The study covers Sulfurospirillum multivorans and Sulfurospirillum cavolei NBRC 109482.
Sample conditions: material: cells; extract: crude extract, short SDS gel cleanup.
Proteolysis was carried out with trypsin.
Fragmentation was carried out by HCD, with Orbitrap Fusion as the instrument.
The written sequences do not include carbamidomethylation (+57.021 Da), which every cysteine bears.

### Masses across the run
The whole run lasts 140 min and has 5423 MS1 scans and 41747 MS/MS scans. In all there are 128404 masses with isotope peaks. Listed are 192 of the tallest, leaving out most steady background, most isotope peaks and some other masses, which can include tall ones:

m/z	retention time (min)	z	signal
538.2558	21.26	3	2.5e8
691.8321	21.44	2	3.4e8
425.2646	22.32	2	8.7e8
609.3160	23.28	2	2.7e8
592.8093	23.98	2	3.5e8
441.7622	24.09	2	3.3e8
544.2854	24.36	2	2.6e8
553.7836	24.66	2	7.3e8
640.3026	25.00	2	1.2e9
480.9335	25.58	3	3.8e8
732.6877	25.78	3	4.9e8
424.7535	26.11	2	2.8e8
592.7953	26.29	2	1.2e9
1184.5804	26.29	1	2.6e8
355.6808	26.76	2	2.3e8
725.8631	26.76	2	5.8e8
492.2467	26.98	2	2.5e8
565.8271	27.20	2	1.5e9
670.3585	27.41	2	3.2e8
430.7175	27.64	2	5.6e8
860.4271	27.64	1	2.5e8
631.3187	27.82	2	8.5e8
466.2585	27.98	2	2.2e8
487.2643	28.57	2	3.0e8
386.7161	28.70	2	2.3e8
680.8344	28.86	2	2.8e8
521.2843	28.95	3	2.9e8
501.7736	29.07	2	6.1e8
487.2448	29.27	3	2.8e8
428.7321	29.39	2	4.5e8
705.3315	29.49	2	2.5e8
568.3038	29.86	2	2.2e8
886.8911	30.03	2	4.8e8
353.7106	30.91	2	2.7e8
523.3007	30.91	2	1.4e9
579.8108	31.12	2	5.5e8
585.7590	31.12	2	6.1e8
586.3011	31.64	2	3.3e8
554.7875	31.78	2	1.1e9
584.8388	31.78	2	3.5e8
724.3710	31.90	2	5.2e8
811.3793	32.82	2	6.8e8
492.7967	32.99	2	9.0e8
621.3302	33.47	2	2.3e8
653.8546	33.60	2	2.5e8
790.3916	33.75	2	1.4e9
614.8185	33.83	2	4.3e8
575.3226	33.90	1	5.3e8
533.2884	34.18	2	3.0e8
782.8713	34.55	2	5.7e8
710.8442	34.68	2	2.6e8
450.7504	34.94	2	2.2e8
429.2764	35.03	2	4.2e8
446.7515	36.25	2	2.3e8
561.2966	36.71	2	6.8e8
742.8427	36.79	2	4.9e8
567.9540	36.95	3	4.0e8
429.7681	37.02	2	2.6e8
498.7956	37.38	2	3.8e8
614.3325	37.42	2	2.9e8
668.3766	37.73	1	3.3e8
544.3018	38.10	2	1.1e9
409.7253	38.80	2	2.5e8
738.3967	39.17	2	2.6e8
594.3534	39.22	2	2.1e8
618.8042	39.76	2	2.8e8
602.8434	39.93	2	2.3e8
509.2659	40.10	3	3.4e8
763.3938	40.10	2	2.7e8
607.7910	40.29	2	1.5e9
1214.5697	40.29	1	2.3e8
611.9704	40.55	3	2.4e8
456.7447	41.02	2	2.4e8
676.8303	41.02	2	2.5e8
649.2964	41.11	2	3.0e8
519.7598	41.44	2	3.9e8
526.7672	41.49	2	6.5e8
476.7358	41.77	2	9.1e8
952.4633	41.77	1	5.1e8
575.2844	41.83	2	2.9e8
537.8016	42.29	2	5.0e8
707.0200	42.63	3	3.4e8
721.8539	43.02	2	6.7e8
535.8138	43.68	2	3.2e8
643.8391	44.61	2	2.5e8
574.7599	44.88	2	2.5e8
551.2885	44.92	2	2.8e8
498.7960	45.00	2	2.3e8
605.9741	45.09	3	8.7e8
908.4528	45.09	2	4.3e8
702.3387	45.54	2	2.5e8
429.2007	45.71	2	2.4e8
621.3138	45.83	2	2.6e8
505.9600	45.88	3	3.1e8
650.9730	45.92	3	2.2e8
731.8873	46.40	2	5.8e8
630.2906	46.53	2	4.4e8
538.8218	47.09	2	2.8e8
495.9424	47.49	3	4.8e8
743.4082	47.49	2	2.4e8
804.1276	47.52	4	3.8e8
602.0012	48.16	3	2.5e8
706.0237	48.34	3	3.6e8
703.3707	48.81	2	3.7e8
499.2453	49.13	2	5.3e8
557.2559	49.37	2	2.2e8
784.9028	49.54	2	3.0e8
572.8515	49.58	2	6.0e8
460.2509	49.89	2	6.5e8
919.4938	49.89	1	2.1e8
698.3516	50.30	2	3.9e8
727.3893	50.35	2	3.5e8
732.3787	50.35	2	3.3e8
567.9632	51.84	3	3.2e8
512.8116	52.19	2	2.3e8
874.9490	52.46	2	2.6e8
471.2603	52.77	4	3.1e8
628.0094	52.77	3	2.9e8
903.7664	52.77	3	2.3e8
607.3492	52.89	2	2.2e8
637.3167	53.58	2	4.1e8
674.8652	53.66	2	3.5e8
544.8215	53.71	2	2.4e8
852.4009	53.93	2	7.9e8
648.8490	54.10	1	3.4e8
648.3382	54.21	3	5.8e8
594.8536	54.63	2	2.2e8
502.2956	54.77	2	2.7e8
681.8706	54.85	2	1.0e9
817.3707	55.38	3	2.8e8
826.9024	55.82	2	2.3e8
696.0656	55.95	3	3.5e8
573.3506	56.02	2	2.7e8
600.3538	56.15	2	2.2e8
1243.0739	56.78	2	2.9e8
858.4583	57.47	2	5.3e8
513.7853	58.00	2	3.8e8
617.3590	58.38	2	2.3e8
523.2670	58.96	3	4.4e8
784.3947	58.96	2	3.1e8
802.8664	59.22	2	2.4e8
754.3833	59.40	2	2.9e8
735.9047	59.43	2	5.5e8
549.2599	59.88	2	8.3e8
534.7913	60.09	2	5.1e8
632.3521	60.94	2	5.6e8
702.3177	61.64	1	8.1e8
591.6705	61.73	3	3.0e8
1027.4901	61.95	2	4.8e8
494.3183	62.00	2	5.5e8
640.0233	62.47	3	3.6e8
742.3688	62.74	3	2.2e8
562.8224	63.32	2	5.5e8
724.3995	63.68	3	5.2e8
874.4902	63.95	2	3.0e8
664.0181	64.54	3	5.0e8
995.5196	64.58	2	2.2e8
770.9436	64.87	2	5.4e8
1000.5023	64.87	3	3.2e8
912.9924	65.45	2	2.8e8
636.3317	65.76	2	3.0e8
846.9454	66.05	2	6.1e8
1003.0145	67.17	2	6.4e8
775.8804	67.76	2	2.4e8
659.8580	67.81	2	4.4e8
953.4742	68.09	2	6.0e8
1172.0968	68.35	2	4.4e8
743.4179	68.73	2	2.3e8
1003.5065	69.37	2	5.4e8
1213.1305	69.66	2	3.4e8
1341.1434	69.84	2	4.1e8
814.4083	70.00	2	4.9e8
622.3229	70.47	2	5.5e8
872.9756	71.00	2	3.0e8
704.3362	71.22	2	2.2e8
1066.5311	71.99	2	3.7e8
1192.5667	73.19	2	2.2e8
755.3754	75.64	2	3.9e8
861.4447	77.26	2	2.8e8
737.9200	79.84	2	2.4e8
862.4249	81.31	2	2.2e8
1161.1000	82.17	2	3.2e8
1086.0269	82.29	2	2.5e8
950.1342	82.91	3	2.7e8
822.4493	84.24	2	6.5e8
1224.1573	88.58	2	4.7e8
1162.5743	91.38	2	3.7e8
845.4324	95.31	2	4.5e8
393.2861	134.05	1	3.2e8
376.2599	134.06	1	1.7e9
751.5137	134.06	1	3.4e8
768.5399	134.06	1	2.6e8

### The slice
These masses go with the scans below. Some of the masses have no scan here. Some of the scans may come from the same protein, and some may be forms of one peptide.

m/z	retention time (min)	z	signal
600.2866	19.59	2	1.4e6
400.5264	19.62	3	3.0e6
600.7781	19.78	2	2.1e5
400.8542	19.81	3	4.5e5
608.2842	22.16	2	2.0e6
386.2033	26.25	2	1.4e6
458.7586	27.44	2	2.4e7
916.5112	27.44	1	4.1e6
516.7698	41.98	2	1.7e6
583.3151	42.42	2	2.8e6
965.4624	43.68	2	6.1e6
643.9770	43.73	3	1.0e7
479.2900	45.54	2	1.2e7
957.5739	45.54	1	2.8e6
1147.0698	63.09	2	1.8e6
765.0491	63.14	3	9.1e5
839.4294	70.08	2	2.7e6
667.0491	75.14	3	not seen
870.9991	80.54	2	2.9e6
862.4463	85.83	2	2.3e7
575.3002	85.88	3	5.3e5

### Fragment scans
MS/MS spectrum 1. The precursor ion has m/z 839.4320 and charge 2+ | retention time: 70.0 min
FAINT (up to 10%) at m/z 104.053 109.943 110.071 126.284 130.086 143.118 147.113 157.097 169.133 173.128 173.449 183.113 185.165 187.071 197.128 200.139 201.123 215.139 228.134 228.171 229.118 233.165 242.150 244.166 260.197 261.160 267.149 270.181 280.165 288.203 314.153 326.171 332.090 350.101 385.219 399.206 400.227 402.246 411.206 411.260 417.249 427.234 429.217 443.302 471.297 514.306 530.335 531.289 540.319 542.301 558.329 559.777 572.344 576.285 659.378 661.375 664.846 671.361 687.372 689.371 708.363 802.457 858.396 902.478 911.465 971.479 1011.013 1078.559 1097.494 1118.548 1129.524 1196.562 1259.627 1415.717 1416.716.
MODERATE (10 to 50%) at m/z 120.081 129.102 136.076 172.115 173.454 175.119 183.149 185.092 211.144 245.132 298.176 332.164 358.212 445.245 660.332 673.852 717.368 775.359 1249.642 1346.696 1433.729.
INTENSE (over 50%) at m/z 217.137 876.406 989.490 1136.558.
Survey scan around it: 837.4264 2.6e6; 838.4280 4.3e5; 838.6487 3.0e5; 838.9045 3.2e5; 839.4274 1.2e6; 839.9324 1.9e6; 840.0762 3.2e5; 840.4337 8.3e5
Interpreted peaks:
- y1, 175.119
- y2, 288.203
- y3, 402.246
- y4, 531.289
- y5, 660.332
- y6, 775.359
- y7, 876.406
- y8, 989.490
- y9, 1136.558
- y10, 1249.642
- y11, 1346.696
- y11^2, 673.852
- y12, 1433.729
- y12^2, 717.368
- b2, 245.132
- b3, 332.164
- b4, 429.217
- b5, 542.301
- b6, 689.371
- b7, 802.457
- y3-NH3, 385.219
- y7-H2O, 858.396
- y8-H2O, 971.479
- y9-H2O, 1118.548
- y9-H2O^2, 559.777
- y11-H2O^2, 664.846
- y12-H2O, 1415.717
- y12-H2O^2, 708.363
- b3-H2O, 314.153
- b4-H2O, 411.206
- b6-H2O, 671.361
- a2, 217.137
- a5, 514.306
- a6, 661.375
- int(SP-CO), 157.097
- int(IS-CO), 173.128
- int(IS-H2O), 183.113
- int(PL-CO), 183.149
- int(SP), 185.092
- int(LT-H2O), 197.128
- int(NI-CO), 200.139
- int(IS), 201.123
- int(PL), 211.144
- int(LT), 215.139
- int(NI), 228.134
- int(LF-CO), 233.165
- int(LF), 261.160
- int(ISP-H2O), 280.165
- int(ISP), 298.176
- int(PLF), 358.212
- int(ISPL), 411.260
- int(SPLF), 445.245
- int(PLFL), 471.297
- int(PLFLT), 572.344
- int(PLFLTD), 687.372
- imm(M), 104.053
- imm(F), 120.081
- y12-H2O+i, 1416.716
Peptide call: MISPLFLTDEENIR (confidence 0.99)

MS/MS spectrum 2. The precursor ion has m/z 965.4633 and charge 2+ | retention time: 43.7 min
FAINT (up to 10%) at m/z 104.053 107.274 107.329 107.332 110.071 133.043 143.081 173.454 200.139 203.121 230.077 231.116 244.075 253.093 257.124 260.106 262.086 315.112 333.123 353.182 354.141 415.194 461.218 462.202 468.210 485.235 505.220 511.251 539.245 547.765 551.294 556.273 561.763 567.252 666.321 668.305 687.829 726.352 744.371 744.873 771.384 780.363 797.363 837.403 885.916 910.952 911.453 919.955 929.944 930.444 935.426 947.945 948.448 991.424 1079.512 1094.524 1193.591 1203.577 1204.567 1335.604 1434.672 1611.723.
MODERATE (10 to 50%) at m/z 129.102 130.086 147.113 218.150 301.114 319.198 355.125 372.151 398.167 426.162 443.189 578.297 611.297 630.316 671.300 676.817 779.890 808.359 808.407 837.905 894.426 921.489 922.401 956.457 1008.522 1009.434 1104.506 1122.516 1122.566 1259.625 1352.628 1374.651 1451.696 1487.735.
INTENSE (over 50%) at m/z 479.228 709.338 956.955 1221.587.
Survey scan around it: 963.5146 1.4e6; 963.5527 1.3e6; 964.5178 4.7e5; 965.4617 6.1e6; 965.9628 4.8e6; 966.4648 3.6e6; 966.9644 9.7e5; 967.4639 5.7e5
Interpreted peaks:
- y1, 147.113
- y2, 218.150
- y3, 319.198
- y4, 479.228
- y5, 578.297
- y6, 709.338
- y7, 808.407
- y8, 921.489
- y9, 1008.522
- y10, 1122.566
- y11, 1259.625
- y11^2, 630.316
- y12, 1374.651
- y12^2, 687.829
- y13, 1487.735
- y13^2, 744.371
- y14^2, 779.890
- y15^2, 837.403
- y16^2, 894.426
- y17^2, 929.944
- b2, 143.081
- b3, 257.124
- b4, 372.151
- b5, 443.189
- b6, 556.273
- b7, 671.300
- b8, 808.359
- b9, 922.401
- b10, 1009.434
- b10^2, 505.220
- b11, 1122.516
- b11^2, 561.763
- b12, 1221.587
- b12^2, 611.297
- b13, 1352.628
- b13^2, 676.817
- b14, 1451.696
- b14^2, 726.352
- b15, 1611.723
- y1-H2O, 129.102
- y1-NH3, 130.086
- y2-H2O, 200.139
- y4-H2O, 461.218
- y4-NH3, 462.202
- y14-NH3^2, 771.384
- y16-NH3^2, 885.916
- b4-H2O, 354.141
- b4-NH3, 355.125
- b5-NH3, 426.162
- b6-NH3, 539.245
- b10-H2O, 991.424
- b11-H2O, 1104.506
- b12-H2O, 1203.577
- b12-NH3, 1204.567
- b13-NH3, 1335.604
- b13-NH3^2, 668.305
- b14-NH3, 1434.672
- b15-H2O^2, 797.363
- a5, 415.194
- a8, 780.363
- a11, 1094.524
- a12, 1193.591
- precursor-H2O^2, 956.457
- precursor-NH3^2, 956.955
- int(VM-CO), 203.121
- int(ND), 230.077
- int(VM), 231.116
- int(CT-H2O), 244.075
- int(DH), 253.093
- int(VC), 260.106
- int(CT), 262.086
- int(AND), 301.114
- int(CTA-H2O), 315.112
- int(CTA), 333.123
- imm(M), 104.053
- imm(H), 110.071
- imm(C(cam)), 133.043
- y13^2+i, 744.873
- y15^2+i, 837.905
- y17^2+i, 930.444
Peptide call: AANDALDHNSLVMVCTAK (confidence 0.99)

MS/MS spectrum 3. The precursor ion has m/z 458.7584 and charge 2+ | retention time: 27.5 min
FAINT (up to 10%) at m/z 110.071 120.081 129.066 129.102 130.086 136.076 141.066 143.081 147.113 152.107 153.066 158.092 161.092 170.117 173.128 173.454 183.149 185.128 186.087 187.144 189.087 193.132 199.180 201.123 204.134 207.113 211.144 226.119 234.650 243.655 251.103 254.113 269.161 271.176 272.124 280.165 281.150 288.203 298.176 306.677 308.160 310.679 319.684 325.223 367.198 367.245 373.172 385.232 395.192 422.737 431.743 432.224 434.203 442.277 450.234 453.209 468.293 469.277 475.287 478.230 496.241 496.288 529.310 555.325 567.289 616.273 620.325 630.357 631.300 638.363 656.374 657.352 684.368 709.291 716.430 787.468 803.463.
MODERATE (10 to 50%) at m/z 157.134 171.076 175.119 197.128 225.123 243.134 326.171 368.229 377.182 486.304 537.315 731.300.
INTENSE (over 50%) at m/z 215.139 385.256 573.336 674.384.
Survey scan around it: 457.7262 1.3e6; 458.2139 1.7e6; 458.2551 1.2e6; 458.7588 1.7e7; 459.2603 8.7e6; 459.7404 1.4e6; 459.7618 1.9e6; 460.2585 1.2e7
Interpreted peaks:
- y1, 175.119
- y2, 288.203
- y3, 385.256
- y4, 486.304
- y4^2, 243.655
- y5, 573.336
- y6, 674.384
- y7, 787.468
- b2, 243.134
- y1-NH3, 158.092
- y2-NH3, 271.176
- y3-H2O, 367.245
- y3-NH3, 368.229
- y4-H2O, 468.293
- y4-NH3, 469.277
- y4-H2O^2, 234.650
- y5-H2O, 555.325
- y6-H2O, 656.374
- y6-NH3, 657.352
- y7-H2O^2, 385.232
- b2-H2O, 225.123
- b3-H2O, 326.171
- a2, 215.139
- int(TS-CO), 161.092
- int(TS-H2O), 171.076
- int(PL-CO), 183.149
- int(TS), 189.087
- int(PL), 211.144
Peptide call: ELTSTPLR (confidence 0.99)

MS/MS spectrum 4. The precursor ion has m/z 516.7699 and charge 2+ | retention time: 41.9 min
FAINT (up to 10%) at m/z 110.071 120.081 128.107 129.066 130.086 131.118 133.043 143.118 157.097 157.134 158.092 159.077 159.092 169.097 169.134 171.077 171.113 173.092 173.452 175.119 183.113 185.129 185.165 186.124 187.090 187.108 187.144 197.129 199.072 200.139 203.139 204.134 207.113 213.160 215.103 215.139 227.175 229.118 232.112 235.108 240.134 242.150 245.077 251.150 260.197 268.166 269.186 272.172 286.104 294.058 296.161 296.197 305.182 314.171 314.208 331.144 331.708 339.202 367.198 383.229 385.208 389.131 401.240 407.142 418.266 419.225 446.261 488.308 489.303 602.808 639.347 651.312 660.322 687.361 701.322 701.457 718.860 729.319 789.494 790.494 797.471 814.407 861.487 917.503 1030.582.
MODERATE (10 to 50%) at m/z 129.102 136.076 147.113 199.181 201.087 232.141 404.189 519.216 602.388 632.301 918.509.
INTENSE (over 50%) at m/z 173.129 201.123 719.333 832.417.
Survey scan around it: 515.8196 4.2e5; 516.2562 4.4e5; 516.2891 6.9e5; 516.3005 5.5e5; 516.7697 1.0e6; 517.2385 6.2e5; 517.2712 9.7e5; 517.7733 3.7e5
Interpreted peaks:
- y1, 175.119
- y2, 232.141
- y4, 404.189
- y5, 519.216
- y6, 632.301
- y7, 719.333
- y8, 832.417
- b2, 201.123
- b3, 314.208
- b4, 401.240
- y1-NH3, 158.092
- y7-H2O, 701.322
- y8-H2O, 814.407
- b2-H2O, 183.113
- b3-H2O, 296.197
- b4-H2O, 383.229
- a2, 173.129
- int(IL-CO), 199.181
- int(IL), 227.175
- int(ID), 229.118
Peptide call: SILSIDGDGR (confidence 0.99)
Probable co-eluting peptide: LGCVIAITGK (2+, m/z 516.30): y1 147.113, b2 171.113, y2 204.134, y3 305.182, b3 331.144, y4 418.266, y5 489.303, y6 602.388, y7 701.457, y8 861.487, y9 918.509

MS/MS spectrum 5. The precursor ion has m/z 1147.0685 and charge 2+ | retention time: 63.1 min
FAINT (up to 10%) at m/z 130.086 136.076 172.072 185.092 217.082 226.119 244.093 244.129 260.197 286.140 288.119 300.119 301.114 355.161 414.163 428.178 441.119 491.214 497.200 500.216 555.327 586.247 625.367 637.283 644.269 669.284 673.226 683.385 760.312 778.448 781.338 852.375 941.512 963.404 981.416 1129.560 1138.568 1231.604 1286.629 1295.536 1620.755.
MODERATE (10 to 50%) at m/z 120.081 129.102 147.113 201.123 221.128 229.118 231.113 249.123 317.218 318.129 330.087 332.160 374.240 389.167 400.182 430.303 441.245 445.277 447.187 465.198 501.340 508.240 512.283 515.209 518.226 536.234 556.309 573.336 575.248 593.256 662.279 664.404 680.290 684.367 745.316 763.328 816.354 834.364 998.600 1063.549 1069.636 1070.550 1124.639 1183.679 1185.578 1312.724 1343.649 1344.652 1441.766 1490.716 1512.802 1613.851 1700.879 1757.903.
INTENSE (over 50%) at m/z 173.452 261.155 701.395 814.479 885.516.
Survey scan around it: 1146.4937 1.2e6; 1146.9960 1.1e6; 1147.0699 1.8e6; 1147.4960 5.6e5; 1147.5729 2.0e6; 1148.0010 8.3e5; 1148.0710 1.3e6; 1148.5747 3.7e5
Interpreted peaks:
- y1, 147.113
- y2, 261.155
- y3, 374.240
- y4, 445.277
- y5, 573.336
- y6, 701.395
- y7, 814.479
- y8, 885.516
- y9, 998.600
- y10, 1069.636
- y11, 1183.679
- y12, 1312.724
- y13, 1441.766
- y14, 1512.802
- y15, 1613.851
- y16, 1700.879
- y17, 1757.903
- b2, 249.123
- b4, 465.198
- b5, 536.234
- b6, 593.256
- b7, 680.290
- b8, 781.338
- b9, 852.375
- b10, 981.416
- b13, 1295.536
- y1-H2O, 129.102
- y1-NH3, 130.086
- y2-NH3, 244.129
- y5-NH3, 556.309
- y6-NH3, 684.367
- b2-H2O, 231.113
- b3-H2O, 332.160
- b4-H2O, 447.187
- b5-H2O, 518.226
- b6-H2O, 575.248
- b7-H2O, 662.279
- b8-H2O, 763.328
- b9-H2O, 834.364
- b10-H2O, 963.404
- a2, 221.128
- a5, 508.240
- int(TD), 217.082
- int(EN), 244.093
- int(TDA), 288.119
- int(TTD-H2O), 300.119
- int(TTD), 318.129
- int(TTDA), 389.167
- int(ALQQ), 441.245
- imm(F), 120.081
Peptide call: FTTDAGSTAEENALALQQAINK (confidence 0.99)
Probable co-eluting peptide: VEGNCDEFGTDEYNYALGLK (2+, m/z 1147.50): b2 229.118, y2 260.197, b3 286.140, y3 317.218, b4 400.182, y4 430.303, y5 501.340, y6 664.404, y7 778.448, y8 941.512, y9 1070.550, y10 1185.578, y11 1286.629, y12 1343.649, y13 1490.716

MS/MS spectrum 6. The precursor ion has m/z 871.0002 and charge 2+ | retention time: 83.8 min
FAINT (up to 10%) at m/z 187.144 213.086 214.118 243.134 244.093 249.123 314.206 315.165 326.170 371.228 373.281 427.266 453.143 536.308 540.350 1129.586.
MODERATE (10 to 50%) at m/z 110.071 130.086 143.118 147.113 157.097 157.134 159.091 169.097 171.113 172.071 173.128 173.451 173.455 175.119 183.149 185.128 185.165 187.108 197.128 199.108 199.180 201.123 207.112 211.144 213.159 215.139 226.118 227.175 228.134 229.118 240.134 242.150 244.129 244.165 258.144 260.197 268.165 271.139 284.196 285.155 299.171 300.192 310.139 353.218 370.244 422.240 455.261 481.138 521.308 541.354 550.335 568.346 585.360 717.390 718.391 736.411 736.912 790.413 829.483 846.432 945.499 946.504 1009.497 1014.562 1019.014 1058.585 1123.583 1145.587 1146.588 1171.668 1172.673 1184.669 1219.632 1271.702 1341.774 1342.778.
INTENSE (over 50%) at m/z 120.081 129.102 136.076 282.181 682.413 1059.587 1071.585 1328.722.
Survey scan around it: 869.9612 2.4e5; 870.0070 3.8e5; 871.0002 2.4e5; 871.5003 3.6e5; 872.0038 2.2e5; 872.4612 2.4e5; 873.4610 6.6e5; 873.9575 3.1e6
Interpreted peaks:
- y1, 147.113
- y2, 260.197
- y3, 373.281
- y5, 585.360
- y6, 682.413
- y7, 829.483
- y9, 1014.562
- y10, 1071.585
- y11, 1184.669
- y12, 1271.702
- y13, 1328.722
- b2, 187.108
- b3, 300.192
- b11, 1059.587
- y1-H2O, 129.102
- y1-NH3, 130.086
- b2-H2O, 169.097
- b3-H2O, 282.181
- int(LGG), 228.134
- int(LGS-H2O), 240.134
- int(LGS), 258.144
- int(LLG), 284.196
- int(PPD), 310.139
- int(SLL), 314.206
- int(GSLG), 315.165
- int(PDL), 326.170
- int(SLLG), 371.228
- int(PPDLI), 536.308
- imm(F), 120.081
Peptide call: VSLLGSLGGQFPPDLIK (confidence 0.99)

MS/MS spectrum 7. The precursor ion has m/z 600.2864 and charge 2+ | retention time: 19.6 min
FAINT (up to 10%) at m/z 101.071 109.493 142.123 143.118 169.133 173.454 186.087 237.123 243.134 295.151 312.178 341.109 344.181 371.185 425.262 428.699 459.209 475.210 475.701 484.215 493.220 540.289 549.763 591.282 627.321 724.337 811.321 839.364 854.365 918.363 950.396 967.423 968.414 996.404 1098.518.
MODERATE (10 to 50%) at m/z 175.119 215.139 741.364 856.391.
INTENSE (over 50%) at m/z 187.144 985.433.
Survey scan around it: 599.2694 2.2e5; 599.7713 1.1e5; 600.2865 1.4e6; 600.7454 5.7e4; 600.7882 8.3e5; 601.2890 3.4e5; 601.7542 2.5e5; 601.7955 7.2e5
Interpreted peaks:
- y1, 175.119
- y2, 312.178
- y3, 425.262
- y4, 540.289
- y5, 627.321
- y6, 741.364
- y6^2, 371.185
- y7, 856.391
- y7^2, 428.699
- y8, 985.433
- y8^2, 493.220
- y9, 1098.518
- y9^2, 549.763
- b2, 215.139
- b3, 344.181
- b4, 459.209
- y2-NH3, 295.151
- y6-NH3, 724.337
- y7-NH3, 839.364
- y8-H2O, 967.423
- y8-NH3, 968.414
- y8-H2O^2, 484.215
- a2, 187.144
- precursor-H2O^2, 591.282
- int(IE), 243.134
Peptide call: TIEDNSDIHR (confidence 0.99)

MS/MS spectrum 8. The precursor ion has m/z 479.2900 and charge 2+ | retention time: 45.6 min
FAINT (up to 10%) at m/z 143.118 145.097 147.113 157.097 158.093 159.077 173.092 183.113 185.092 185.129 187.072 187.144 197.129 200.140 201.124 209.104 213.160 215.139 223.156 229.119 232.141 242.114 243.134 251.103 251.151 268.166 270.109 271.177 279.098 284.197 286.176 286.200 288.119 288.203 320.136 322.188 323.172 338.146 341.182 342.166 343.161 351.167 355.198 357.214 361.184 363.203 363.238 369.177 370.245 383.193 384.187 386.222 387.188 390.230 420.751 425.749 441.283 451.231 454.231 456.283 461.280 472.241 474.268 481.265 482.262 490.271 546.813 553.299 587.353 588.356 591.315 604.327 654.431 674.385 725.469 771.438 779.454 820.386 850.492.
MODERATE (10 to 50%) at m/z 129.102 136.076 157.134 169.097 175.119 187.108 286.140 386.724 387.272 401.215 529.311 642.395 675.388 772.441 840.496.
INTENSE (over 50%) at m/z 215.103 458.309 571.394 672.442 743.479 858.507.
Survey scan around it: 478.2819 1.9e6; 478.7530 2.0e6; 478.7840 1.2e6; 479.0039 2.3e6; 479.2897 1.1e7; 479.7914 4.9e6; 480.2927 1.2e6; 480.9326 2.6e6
Interpreted peaks:
- y1, 175.119
- y2, 288.203
- y3, 387.272
- y4, 458.309
- y5, 571.394
- y5^2, 286.200
- y6, 672.442
- y7, 743.479
- y8, 858.507
- b2, 215.103
- b3, 286.140
- b4, 387.188
- y1-NH3, 158.093
- y2-NH3, 271.177
- y3-NH3, 370.245
- y4-NH3, 441.283
- y6-H2O, 654.431
- y7-H2O, 725.469
- y7-H2O^2, 363.238
- y8-H2O, 840.496
- y8-H2O^2, 420.751
- b4-H2O, 369.177
- b5-H2O, 482.262
- b6-H2O, 553.299
- a2, 187.108
- int(AT-CO), 145.097
- int(LA-CO), 157.134
- int(DA-CO), 159.077
- int(AT), 173.092
- int(LA), 185.129
- int(DA), 187.072
- int(TL-CO), 187.144
- int(TL-H2O), 197.129
- int(VL), 213.160
- int(TL), 215.139
- int(ATL-H2O), 268.166
- int(DAT-H2O), 270.109
- int(LAV), 284.197
- int(ATL), 286.176
- int(DAT), 288.119
- int(ATLA), 357.214
Peptide call: VDATLAVLR (confidence 0.99)

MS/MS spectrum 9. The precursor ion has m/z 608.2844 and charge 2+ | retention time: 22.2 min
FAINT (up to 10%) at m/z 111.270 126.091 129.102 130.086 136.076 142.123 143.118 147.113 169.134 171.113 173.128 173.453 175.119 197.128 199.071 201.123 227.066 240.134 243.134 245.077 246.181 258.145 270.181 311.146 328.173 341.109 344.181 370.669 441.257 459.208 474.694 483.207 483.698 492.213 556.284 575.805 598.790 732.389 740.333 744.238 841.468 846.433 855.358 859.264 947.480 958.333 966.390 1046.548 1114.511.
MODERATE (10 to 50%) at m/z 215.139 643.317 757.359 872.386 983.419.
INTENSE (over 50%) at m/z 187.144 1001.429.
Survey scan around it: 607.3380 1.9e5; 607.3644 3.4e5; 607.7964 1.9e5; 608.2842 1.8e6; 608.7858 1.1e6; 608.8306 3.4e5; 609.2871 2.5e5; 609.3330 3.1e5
Relative to scan 7, this peptide measures about 16.00 Da heavier. The peaks in common include that scan's b2, b3, b4 and y1. Moved by the same mass: scan 7's y2 to 328.173, y3 to 441.257, y4 to 556.284, y5 to 643.317, y6 to 757.359.
Interpreted peaks:
- y1, 175.119
- y2, 328.173
- y3, 441.257
- y4, 556.284
- y5, 643.317
- y6, 757.359
- y7, 872.386
- y8, 1001.429
- y9, 1114.511
- b2, 215.139
- b3, 344.181
- b4, 459.208
- y2-NH3, 311.146
- y6-NH3, 740.333
- y6-NH3^2, 370.669
- y7-NH3, 855.358
- y8-H2O, 983.419
- y8-H2O^2, 492.213
- b2-H2O, 197.128
- a2, 187.144
- int(ED-H2O), 227.066
- int(IE), 243.134
- int(ED), 245.077
Peptide call: TIEDNSDIH[+15.9949]R (confidence 0.90)

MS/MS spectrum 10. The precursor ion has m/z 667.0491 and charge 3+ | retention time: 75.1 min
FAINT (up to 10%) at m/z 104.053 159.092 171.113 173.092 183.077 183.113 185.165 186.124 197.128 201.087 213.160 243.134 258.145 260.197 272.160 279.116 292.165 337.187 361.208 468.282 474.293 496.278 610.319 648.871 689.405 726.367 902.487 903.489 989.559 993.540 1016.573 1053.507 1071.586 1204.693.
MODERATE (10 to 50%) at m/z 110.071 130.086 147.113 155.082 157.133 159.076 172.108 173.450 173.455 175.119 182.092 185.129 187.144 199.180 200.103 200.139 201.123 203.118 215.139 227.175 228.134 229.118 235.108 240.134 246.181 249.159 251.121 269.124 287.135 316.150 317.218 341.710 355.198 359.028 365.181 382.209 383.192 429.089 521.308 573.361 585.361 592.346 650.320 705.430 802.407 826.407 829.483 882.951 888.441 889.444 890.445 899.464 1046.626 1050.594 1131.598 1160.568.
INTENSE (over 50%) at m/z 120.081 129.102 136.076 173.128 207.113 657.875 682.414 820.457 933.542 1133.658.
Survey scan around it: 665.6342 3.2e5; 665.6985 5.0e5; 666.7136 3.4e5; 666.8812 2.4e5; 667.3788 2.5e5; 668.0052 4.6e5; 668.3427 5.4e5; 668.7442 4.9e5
Interpreted peaks:
- y1, 147.113
- y2, 260.197
- y3^2, 187.144
- y5, 585.361
- y6, 682.414
- y6^2, 341.710
- y7, 829.483
- y10, 1071.586
- b2, 258.145
- y1-H2O, 129.102
- y1-NH3, 130.086
- b2-H2O, 240.134
- imm(F), 120.081
Peptide call: EKVSLLGSLGGQFPPDLIK via the M+1 peak (confidence 0.95)

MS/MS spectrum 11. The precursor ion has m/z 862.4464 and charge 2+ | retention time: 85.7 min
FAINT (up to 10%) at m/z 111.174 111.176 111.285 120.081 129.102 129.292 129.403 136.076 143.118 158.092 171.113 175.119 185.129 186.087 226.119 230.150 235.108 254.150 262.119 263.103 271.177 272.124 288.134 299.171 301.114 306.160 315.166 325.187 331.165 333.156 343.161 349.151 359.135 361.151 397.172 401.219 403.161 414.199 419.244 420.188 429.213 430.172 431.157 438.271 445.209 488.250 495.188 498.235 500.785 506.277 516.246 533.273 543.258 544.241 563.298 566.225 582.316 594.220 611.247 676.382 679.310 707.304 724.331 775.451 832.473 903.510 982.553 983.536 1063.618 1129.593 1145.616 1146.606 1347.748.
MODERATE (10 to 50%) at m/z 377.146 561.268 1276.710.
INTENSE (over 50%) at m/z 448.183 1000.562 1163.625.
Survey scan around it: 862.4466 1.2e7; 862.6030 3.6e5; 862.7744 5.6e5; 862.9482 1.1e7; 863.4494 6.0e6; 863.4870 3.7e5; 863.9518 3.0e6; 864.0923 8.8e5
Interpreted peaks:
- y1, 175.119
- y2, 306.160
- y3, 419.244
- y4, 506.277
- y5, 563.298
- y6, 676.382
- y7, 775.451
- y8, 832.473
- y9, 903.510
- y10, 1000.562
- y10^2, 500.785
- y11, 1163.625
- y11^2, 582.316
- y12, 1276.710
- y13, 1347.748
- b2, 263.103
- b3, 377.146
- b4, 448.183
- b5, 561.268
- b6, 724.331
- y1-NH3, 158.092
- y10-H2O, 982.553
- y10-NH3, 983.536
- y11-H2O, 1145.616
- y11-NH3, 1146.606
- b3-H2O, 359.135
- b4-H2O, 430.172
- b4-NH3, 431.157
- b5-H2O, 543.258
- b5-NH3, 544.241
- b6-NH3, 707.304
- a2, 235.108
- a3, 349.151
- a4, 420.188
- a5, 533.273
- int(IG-CO), 143.118
- int(IG), 171.113
- int(AI), 185.129
- int(NA), 186.087
- int(PAG), 226.119
- int(FN), 262.119
- int(NAI), 299.171
- int(PAGV), 325.187
- int(FNA), 333.156
- int(PAGVI), 438.271
- imm(F), 120.081
- imm(Y), 136.076
Peptide call: DFNAIYPAGVIGSIMR (confidence 0.99)

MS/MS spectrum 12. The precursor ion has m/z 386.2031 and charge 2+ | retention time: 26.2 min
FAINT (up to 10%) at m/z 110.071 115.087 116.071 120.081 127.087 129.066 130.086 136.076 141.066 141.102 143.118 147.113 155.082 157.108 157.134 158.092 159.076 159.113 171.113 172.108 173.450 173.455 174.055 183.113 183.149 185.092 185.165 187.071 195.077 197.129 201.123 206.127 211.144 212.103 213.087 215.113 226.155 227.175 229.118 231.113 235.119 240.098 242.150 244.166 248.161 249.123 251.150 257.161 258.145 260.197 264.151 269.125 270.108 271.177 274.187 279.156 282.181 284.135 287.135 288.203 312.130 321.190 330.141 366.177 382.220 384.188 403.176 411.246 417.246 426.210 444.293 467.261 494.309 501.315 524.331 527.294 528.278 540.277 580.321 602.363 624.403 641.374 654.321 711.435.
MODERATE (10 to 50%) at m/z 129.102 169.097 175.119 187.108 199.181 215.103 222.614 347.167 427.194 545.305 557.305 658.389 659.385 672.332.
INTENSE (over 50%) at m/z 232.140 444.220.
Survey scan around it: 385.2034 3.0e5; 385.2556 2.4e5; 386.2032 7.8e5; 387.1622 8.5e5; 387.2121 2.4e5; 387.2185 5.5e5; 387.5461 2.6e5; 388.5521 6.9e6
Interpreted peaks:
- y1, 175.119
- y2, 232.140
- y3, 347.167
- y4, 444.220
- y4^2, 222.614
- y5, 557.305
- y5^2, 279.156
- y6, 672.332
- b2, 215.103
- y1-H2O, 157.108
- y1-NH3, 158.092
- y2-NH3, 215.113
- y3-NH3, 330.141
- y4-H2O, 426.210
- y4-NH3, 427.194
- y6-H2O, 654.321
- a2, 187.108
- int(LP-CO), 183.149
- int(PD-CO), 185.092
- int(DL-CO), 201.123
- int(LP), 211.144
- int(PD), 213.087
- int(DL), 229.118
- int(PDG), 270.108
Peptide call: VDLPDGR (confidence 0.99)

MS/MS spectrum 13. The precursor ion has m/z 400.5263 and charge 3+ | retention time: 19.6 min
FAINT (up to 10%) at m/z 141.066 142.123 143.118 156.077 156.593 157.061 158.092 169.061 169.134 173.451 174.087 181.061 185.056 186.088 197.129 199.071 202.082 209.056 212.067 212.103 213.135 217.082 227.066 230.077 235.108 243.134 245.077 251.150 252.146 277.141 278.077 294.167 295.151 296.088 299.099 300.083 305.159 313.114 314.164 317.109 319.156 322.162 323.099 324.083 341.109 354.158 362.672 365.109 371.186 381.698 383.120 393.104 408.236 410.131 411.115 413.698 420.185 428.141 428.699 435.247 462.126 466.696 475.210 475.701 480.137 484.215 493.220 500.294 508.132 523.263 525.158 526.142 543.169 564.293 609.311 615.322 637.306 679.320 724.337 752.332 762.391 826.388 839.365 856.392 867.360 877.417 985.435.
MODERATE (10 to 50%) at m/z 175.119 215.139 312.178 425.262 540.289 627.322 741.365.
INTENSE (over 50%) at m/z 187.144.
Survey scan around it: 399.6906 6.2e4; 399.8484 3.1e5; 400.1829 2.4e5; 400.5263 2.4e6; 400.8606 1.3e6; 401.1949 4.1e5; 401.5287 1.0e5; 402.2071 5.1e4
The same neutral mass as scan 7, at another charge and at about the same time. Recurring here: scan 7's y4, y5, y6, y6^2, y7, y7^2, y8 and y8^2.
Interpreted peaks:
- y1, 175.119
- y2, 312.178
- y2^2, 156.593
- y3, 425.262
- y3^2, 213.135
- y4, 540.289
- y5, 627.322
- y5^2, 314.164
- y6, 741.365
- y6^2, 371.186
- y7, 856.392
- y7^2, 428.699
- y8, 985.435
- y8^2, 493.220
- b2, 215.139
- y1-NH3, 158.092
- y2-H2O, 294.167
- y2-NH3, 295.151
- y3-NH3, 408.236
- y4-NH3, 523.263
- y5-H2O, 609.311
- y5-H2O^2, 305.159
- y6-NH3, 724.337
- y6-NH3^2, 362.672
- y7-NH3, 839.365
- y7-NH3^2, 420.185
- y8-H2O^2, 484.215
- b2-H2O, 197.129
- a2, 187.144
- int(NS-CO), 174.087
- int(NS), 202.082
- int(ED-CO), 217.082
- int(ED-H2O), 227.066
- int(DN), 230.077
- int(IE), 243.134
- int(ED), 245.077
- int(IH), 251.150
- int(DNS-H2O), 299.099
- int(DNS), 317.109
Peptide call: TIEDNSDIHR (confidence 0.99)

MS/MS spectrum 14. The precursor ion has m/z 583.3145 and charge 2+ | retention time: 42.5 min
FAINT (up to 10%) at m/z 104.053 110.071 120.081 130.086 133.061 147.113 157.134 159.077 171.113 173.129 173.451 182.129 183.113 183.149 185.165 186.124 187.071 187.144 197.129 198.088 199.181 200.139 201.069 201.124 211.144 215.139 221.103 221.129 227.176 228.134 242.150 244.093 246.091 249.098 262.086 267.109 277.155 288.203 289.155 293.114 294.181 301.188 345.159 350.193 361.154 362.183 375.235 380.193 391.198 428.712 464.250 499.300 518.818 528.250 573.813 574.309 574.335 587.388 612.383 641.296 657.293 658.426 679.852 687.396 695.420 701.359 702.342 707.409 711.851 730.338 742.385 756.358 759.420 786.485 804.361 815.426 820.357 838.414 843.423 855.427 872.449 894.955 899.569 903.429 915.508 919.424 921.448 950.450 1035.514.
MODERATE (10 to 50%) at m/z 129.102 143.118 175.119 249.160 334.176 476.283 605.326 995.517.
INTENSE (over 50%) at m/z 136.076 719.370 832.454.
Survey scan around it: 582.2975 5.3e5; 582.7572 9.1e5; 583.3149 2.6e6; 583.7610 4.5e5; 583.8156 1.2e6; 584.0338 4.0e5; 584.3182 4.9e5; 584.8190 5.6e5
Interpreted peaks:
- y1, 175.119
- y2, 288.203
- y3, 375.235
- y4, 476.283
- y5, 605.326
- y6, 719.370
- y7, 832.454
- y8, 995.517
- b2, 171.113
- b3, 334.176
- y6-H2O, 701.359
- y6-NH3, 702.342
- y7-NH3, 815.426
- a2, 143.118
- precursor-H2O^2, 574.309
- int(SI-CO), 173.129
- int(SI-H2O), 183.113
- int(IN-CO), 200.139
- int(SI), 201.124
- int(IN), 228.134
- int(NE), 244.093
- int(LY-CO), 249.160
- int(LY), 277.155
- int(YIN), 391.198
- imm(Y), 136.076
Peptide call: GLYINETSIR (confidence 0.99)

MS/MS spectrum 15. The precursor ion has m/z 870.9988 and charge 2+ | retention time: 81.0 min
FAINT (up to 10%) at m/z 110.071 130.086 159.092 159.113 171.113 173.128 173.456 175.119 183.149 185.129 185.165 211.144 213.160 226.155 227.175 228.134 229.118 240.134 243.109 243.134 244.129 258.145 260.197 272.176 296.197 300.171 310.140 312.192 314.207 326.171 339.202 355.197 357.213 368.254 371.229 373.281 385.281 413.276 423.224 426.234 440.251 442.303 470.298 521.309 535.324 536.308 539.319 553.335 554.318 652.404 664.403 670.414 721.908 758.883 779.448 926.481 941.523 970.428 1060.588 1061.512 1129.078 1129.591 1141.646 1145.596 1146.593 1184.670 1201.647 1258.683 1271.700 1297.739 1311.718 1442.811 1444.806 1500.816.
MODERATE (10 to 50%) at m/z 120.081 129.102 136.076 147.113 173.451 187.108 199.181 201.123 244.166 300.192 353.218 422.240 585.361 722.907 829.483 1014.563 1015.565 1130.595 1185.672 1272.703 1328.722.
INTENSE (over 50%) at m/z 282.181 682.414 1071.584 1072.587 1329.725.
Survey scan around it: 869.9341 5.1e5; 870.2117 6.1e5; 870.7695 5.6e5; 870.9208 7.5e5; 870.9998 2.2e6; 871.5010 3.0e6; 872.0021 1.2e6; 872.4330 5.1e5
The same precursor as scan 6, but 3 min earlier. The peaks in common include that scan's y5, y6, y7, y9, y10, y11, y12 and y13.
Interpreted peaks:
- y1, 147.113
- y2, 260.197
- y3, 373.281
- y5, 585.361
- y6, 682.414
- y7, 829.483
- y9, 1014.563
- y10, 1071.584
- y11, 1184.670
- y12, 1271.700
- y13, 1328.722
- b2, 187.108
- b3, 300.192
- b4, 413.276
- b5, 470.298
- b7, 670.414
- y1-H2O, 129.102
- y1-NH3, 130.086
- y6-H2O, 664.403
- b3-H2O, 282.181
- b6-H2O, 539.319
- b7-H2O, 652.404
- a2, 159.113
- a4, 385.281
- a5, 442.303
- int(LGG), 228.134
- int(LGS-H2O), 240.134
- int(GGQ), 243.109
- int(LGS), 258.145
- int(SLL-H2O), 296.197
- int(PPD), 310.140
- int(SLL), 314.207
- int(PDL), 326.171
- int(SLLG), 371.229
- int(PPDL), 423.224
- int(PPDLI), 536.308
- imm(F), 120.081
Peptide call: VSLLGSLGGQFPPDLIK (confidence 0.99)

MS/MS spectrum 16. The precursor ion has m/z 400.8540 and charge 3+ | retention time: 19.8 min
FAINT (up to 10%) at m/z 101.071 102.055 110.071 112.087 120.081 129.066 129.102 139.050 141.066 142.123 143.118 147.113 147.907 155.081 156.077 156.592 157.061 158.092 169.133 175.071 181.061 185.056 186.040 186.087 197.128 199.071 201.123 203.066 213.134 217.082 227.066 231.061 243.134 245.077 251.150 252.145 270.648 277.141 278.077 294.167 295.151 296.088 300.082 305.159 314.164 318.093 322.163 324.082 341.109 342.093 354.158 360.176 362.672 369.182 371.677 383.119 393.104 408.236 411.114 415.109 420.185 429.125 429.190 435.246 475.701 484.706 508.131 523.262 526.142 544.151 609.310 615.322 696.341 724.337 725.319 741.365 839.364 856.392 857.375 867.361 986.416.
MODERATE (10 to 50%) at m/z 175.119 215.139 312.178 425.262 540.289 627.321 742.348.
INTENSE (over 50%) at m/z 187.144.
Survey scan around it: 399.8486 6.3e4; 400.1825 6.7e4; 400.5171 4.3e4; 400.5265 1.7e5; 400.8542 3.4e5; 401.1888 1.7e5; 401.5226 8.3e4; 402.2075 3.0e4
Against scan 7, the neutral mass is about 0.98 Da heavier. Recurring here: that scan's b2, y1, y2, y3, y4 and y5. Moved by the same mass, divided by the ion's charge: that scan's y6 to 742.348, y6^2 to 371.677, y7 to 857.375, y7^2 to 429.190, y8 to 986.416.
Interpreted peaks:
- y1, 175.119
- y2, 312.178
- y2^2, 156.592
- y3, 425.262
- y3^2, 213.134
- y4, 540.289
- y4^2, 270.648
- y5, 627.321
- y5^2, 314.164
- y6, 742.348
- y6^2, 371.677
- y7, 857.375
- y7^2, 429.190
- y8, 986.416
- b2, 215.139
- y1-NH3, 158.092
- y2-H2O, 294.167
- y2-NH3, 295.151
- y3-NH3, 408.236
- y4-NH3, 523.262
- y5-H2O, 609.310
- y5-H2O^2, 305.159
- y6-H2O, 724.337
- y6-NH3, 725.319
- y6-H2O^2, 362.672
- y7-H2O, 839.364
- y7-H2O^2, 420.185
- y8-H2O^2, 484.706
- b2-H2O, 197.128
- a2, 187.144
- int(N[+0.9840]S-CO), 175.071
- int(N[+0.9840]S-H2O), 185.056
- int(N[+0.9840]S), 203.066
- int(ED-CO), 217.082
- int(ED-H2O), 227.066
- int(DN[+0.9840]), 231.061
- int(IE), 243.134
- int(ED), 245.077
- int(IH), 251.150
- int(DN[+0.9840]S-H2O), 300.082
- int(DN[+0.9840]S), 318.093
- imm(E), 102.055
- imm(H), 110.071
- imm(R-NH3), 112.087
Peptide call: TIEDN[+0.9840]SDIHR (confidence 0.99)

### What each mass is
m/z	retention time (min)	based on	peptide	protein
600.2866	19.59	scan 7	TIEDNSDIHR	lon
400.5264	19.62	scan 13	TIEDNSDIHR	lon
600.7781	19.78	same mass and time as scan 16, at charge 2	TIEDN[+0.9840]SDIHR	lon
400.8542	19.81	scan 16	TIEDN[+0.9840]SDIHR	lon
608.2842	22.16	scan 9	TIEDNSDIH[+15.9949]R	lon
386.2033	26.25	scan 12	VDLPDGR	lon
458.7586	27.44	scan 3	ELTSTPLR	lon
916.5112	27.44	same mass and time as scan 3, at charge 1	ELTSTPLR	lon
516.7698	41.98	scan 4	SILSIDGDGR	fliD
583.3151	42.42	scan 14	GLYINETSIR	fliD
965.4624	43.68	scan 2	AANDALDHNSLVMVCTAK	lon
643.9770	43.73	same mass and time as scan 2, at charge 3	AANDALDHNSLVMVCTAK	lon
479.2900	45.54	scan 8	VDATLAVLR	lon
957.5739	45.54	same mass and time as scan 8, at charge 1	VDATLAVLR	lon
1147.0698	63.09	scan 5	FTTDAGSTAEENALALQQAINK	fliD
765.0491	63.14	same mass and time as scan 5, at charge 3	FTTDAGSTAEENALALQQAINK	fliD
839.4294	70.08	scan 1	MISPLFLTDEENIR	lon
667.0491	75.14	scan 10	EKVSLLGSLGGQFPPDLIK via the M+1 peak	lon
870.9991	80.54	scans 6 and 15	VSLLGSLGGQFPPDLIK	lon
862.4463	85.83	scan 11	DFNAIYPAGVIGSIMR	lon
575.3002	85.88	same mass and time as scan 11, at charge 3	DFNAIYPAGVIGSIMR	lon

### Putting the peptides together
- Scans 1, 2, 3, 6, 7, 8, 9, 10, 11, 12, 13, 15 and 16: 9 peptides of Lon protease (lon, A0AA86AM78). These scans cover residues 27-58, 66-81, 83-89, 105-112 and 128-165 of its 807 residues.
- Scans 4, 5 and 14: 3 peptides of Flagellar hook-associated protein 2 (fliD, A0AA86ANE7). These scans cover residues 326-335 and 398-429 of its 566 residues.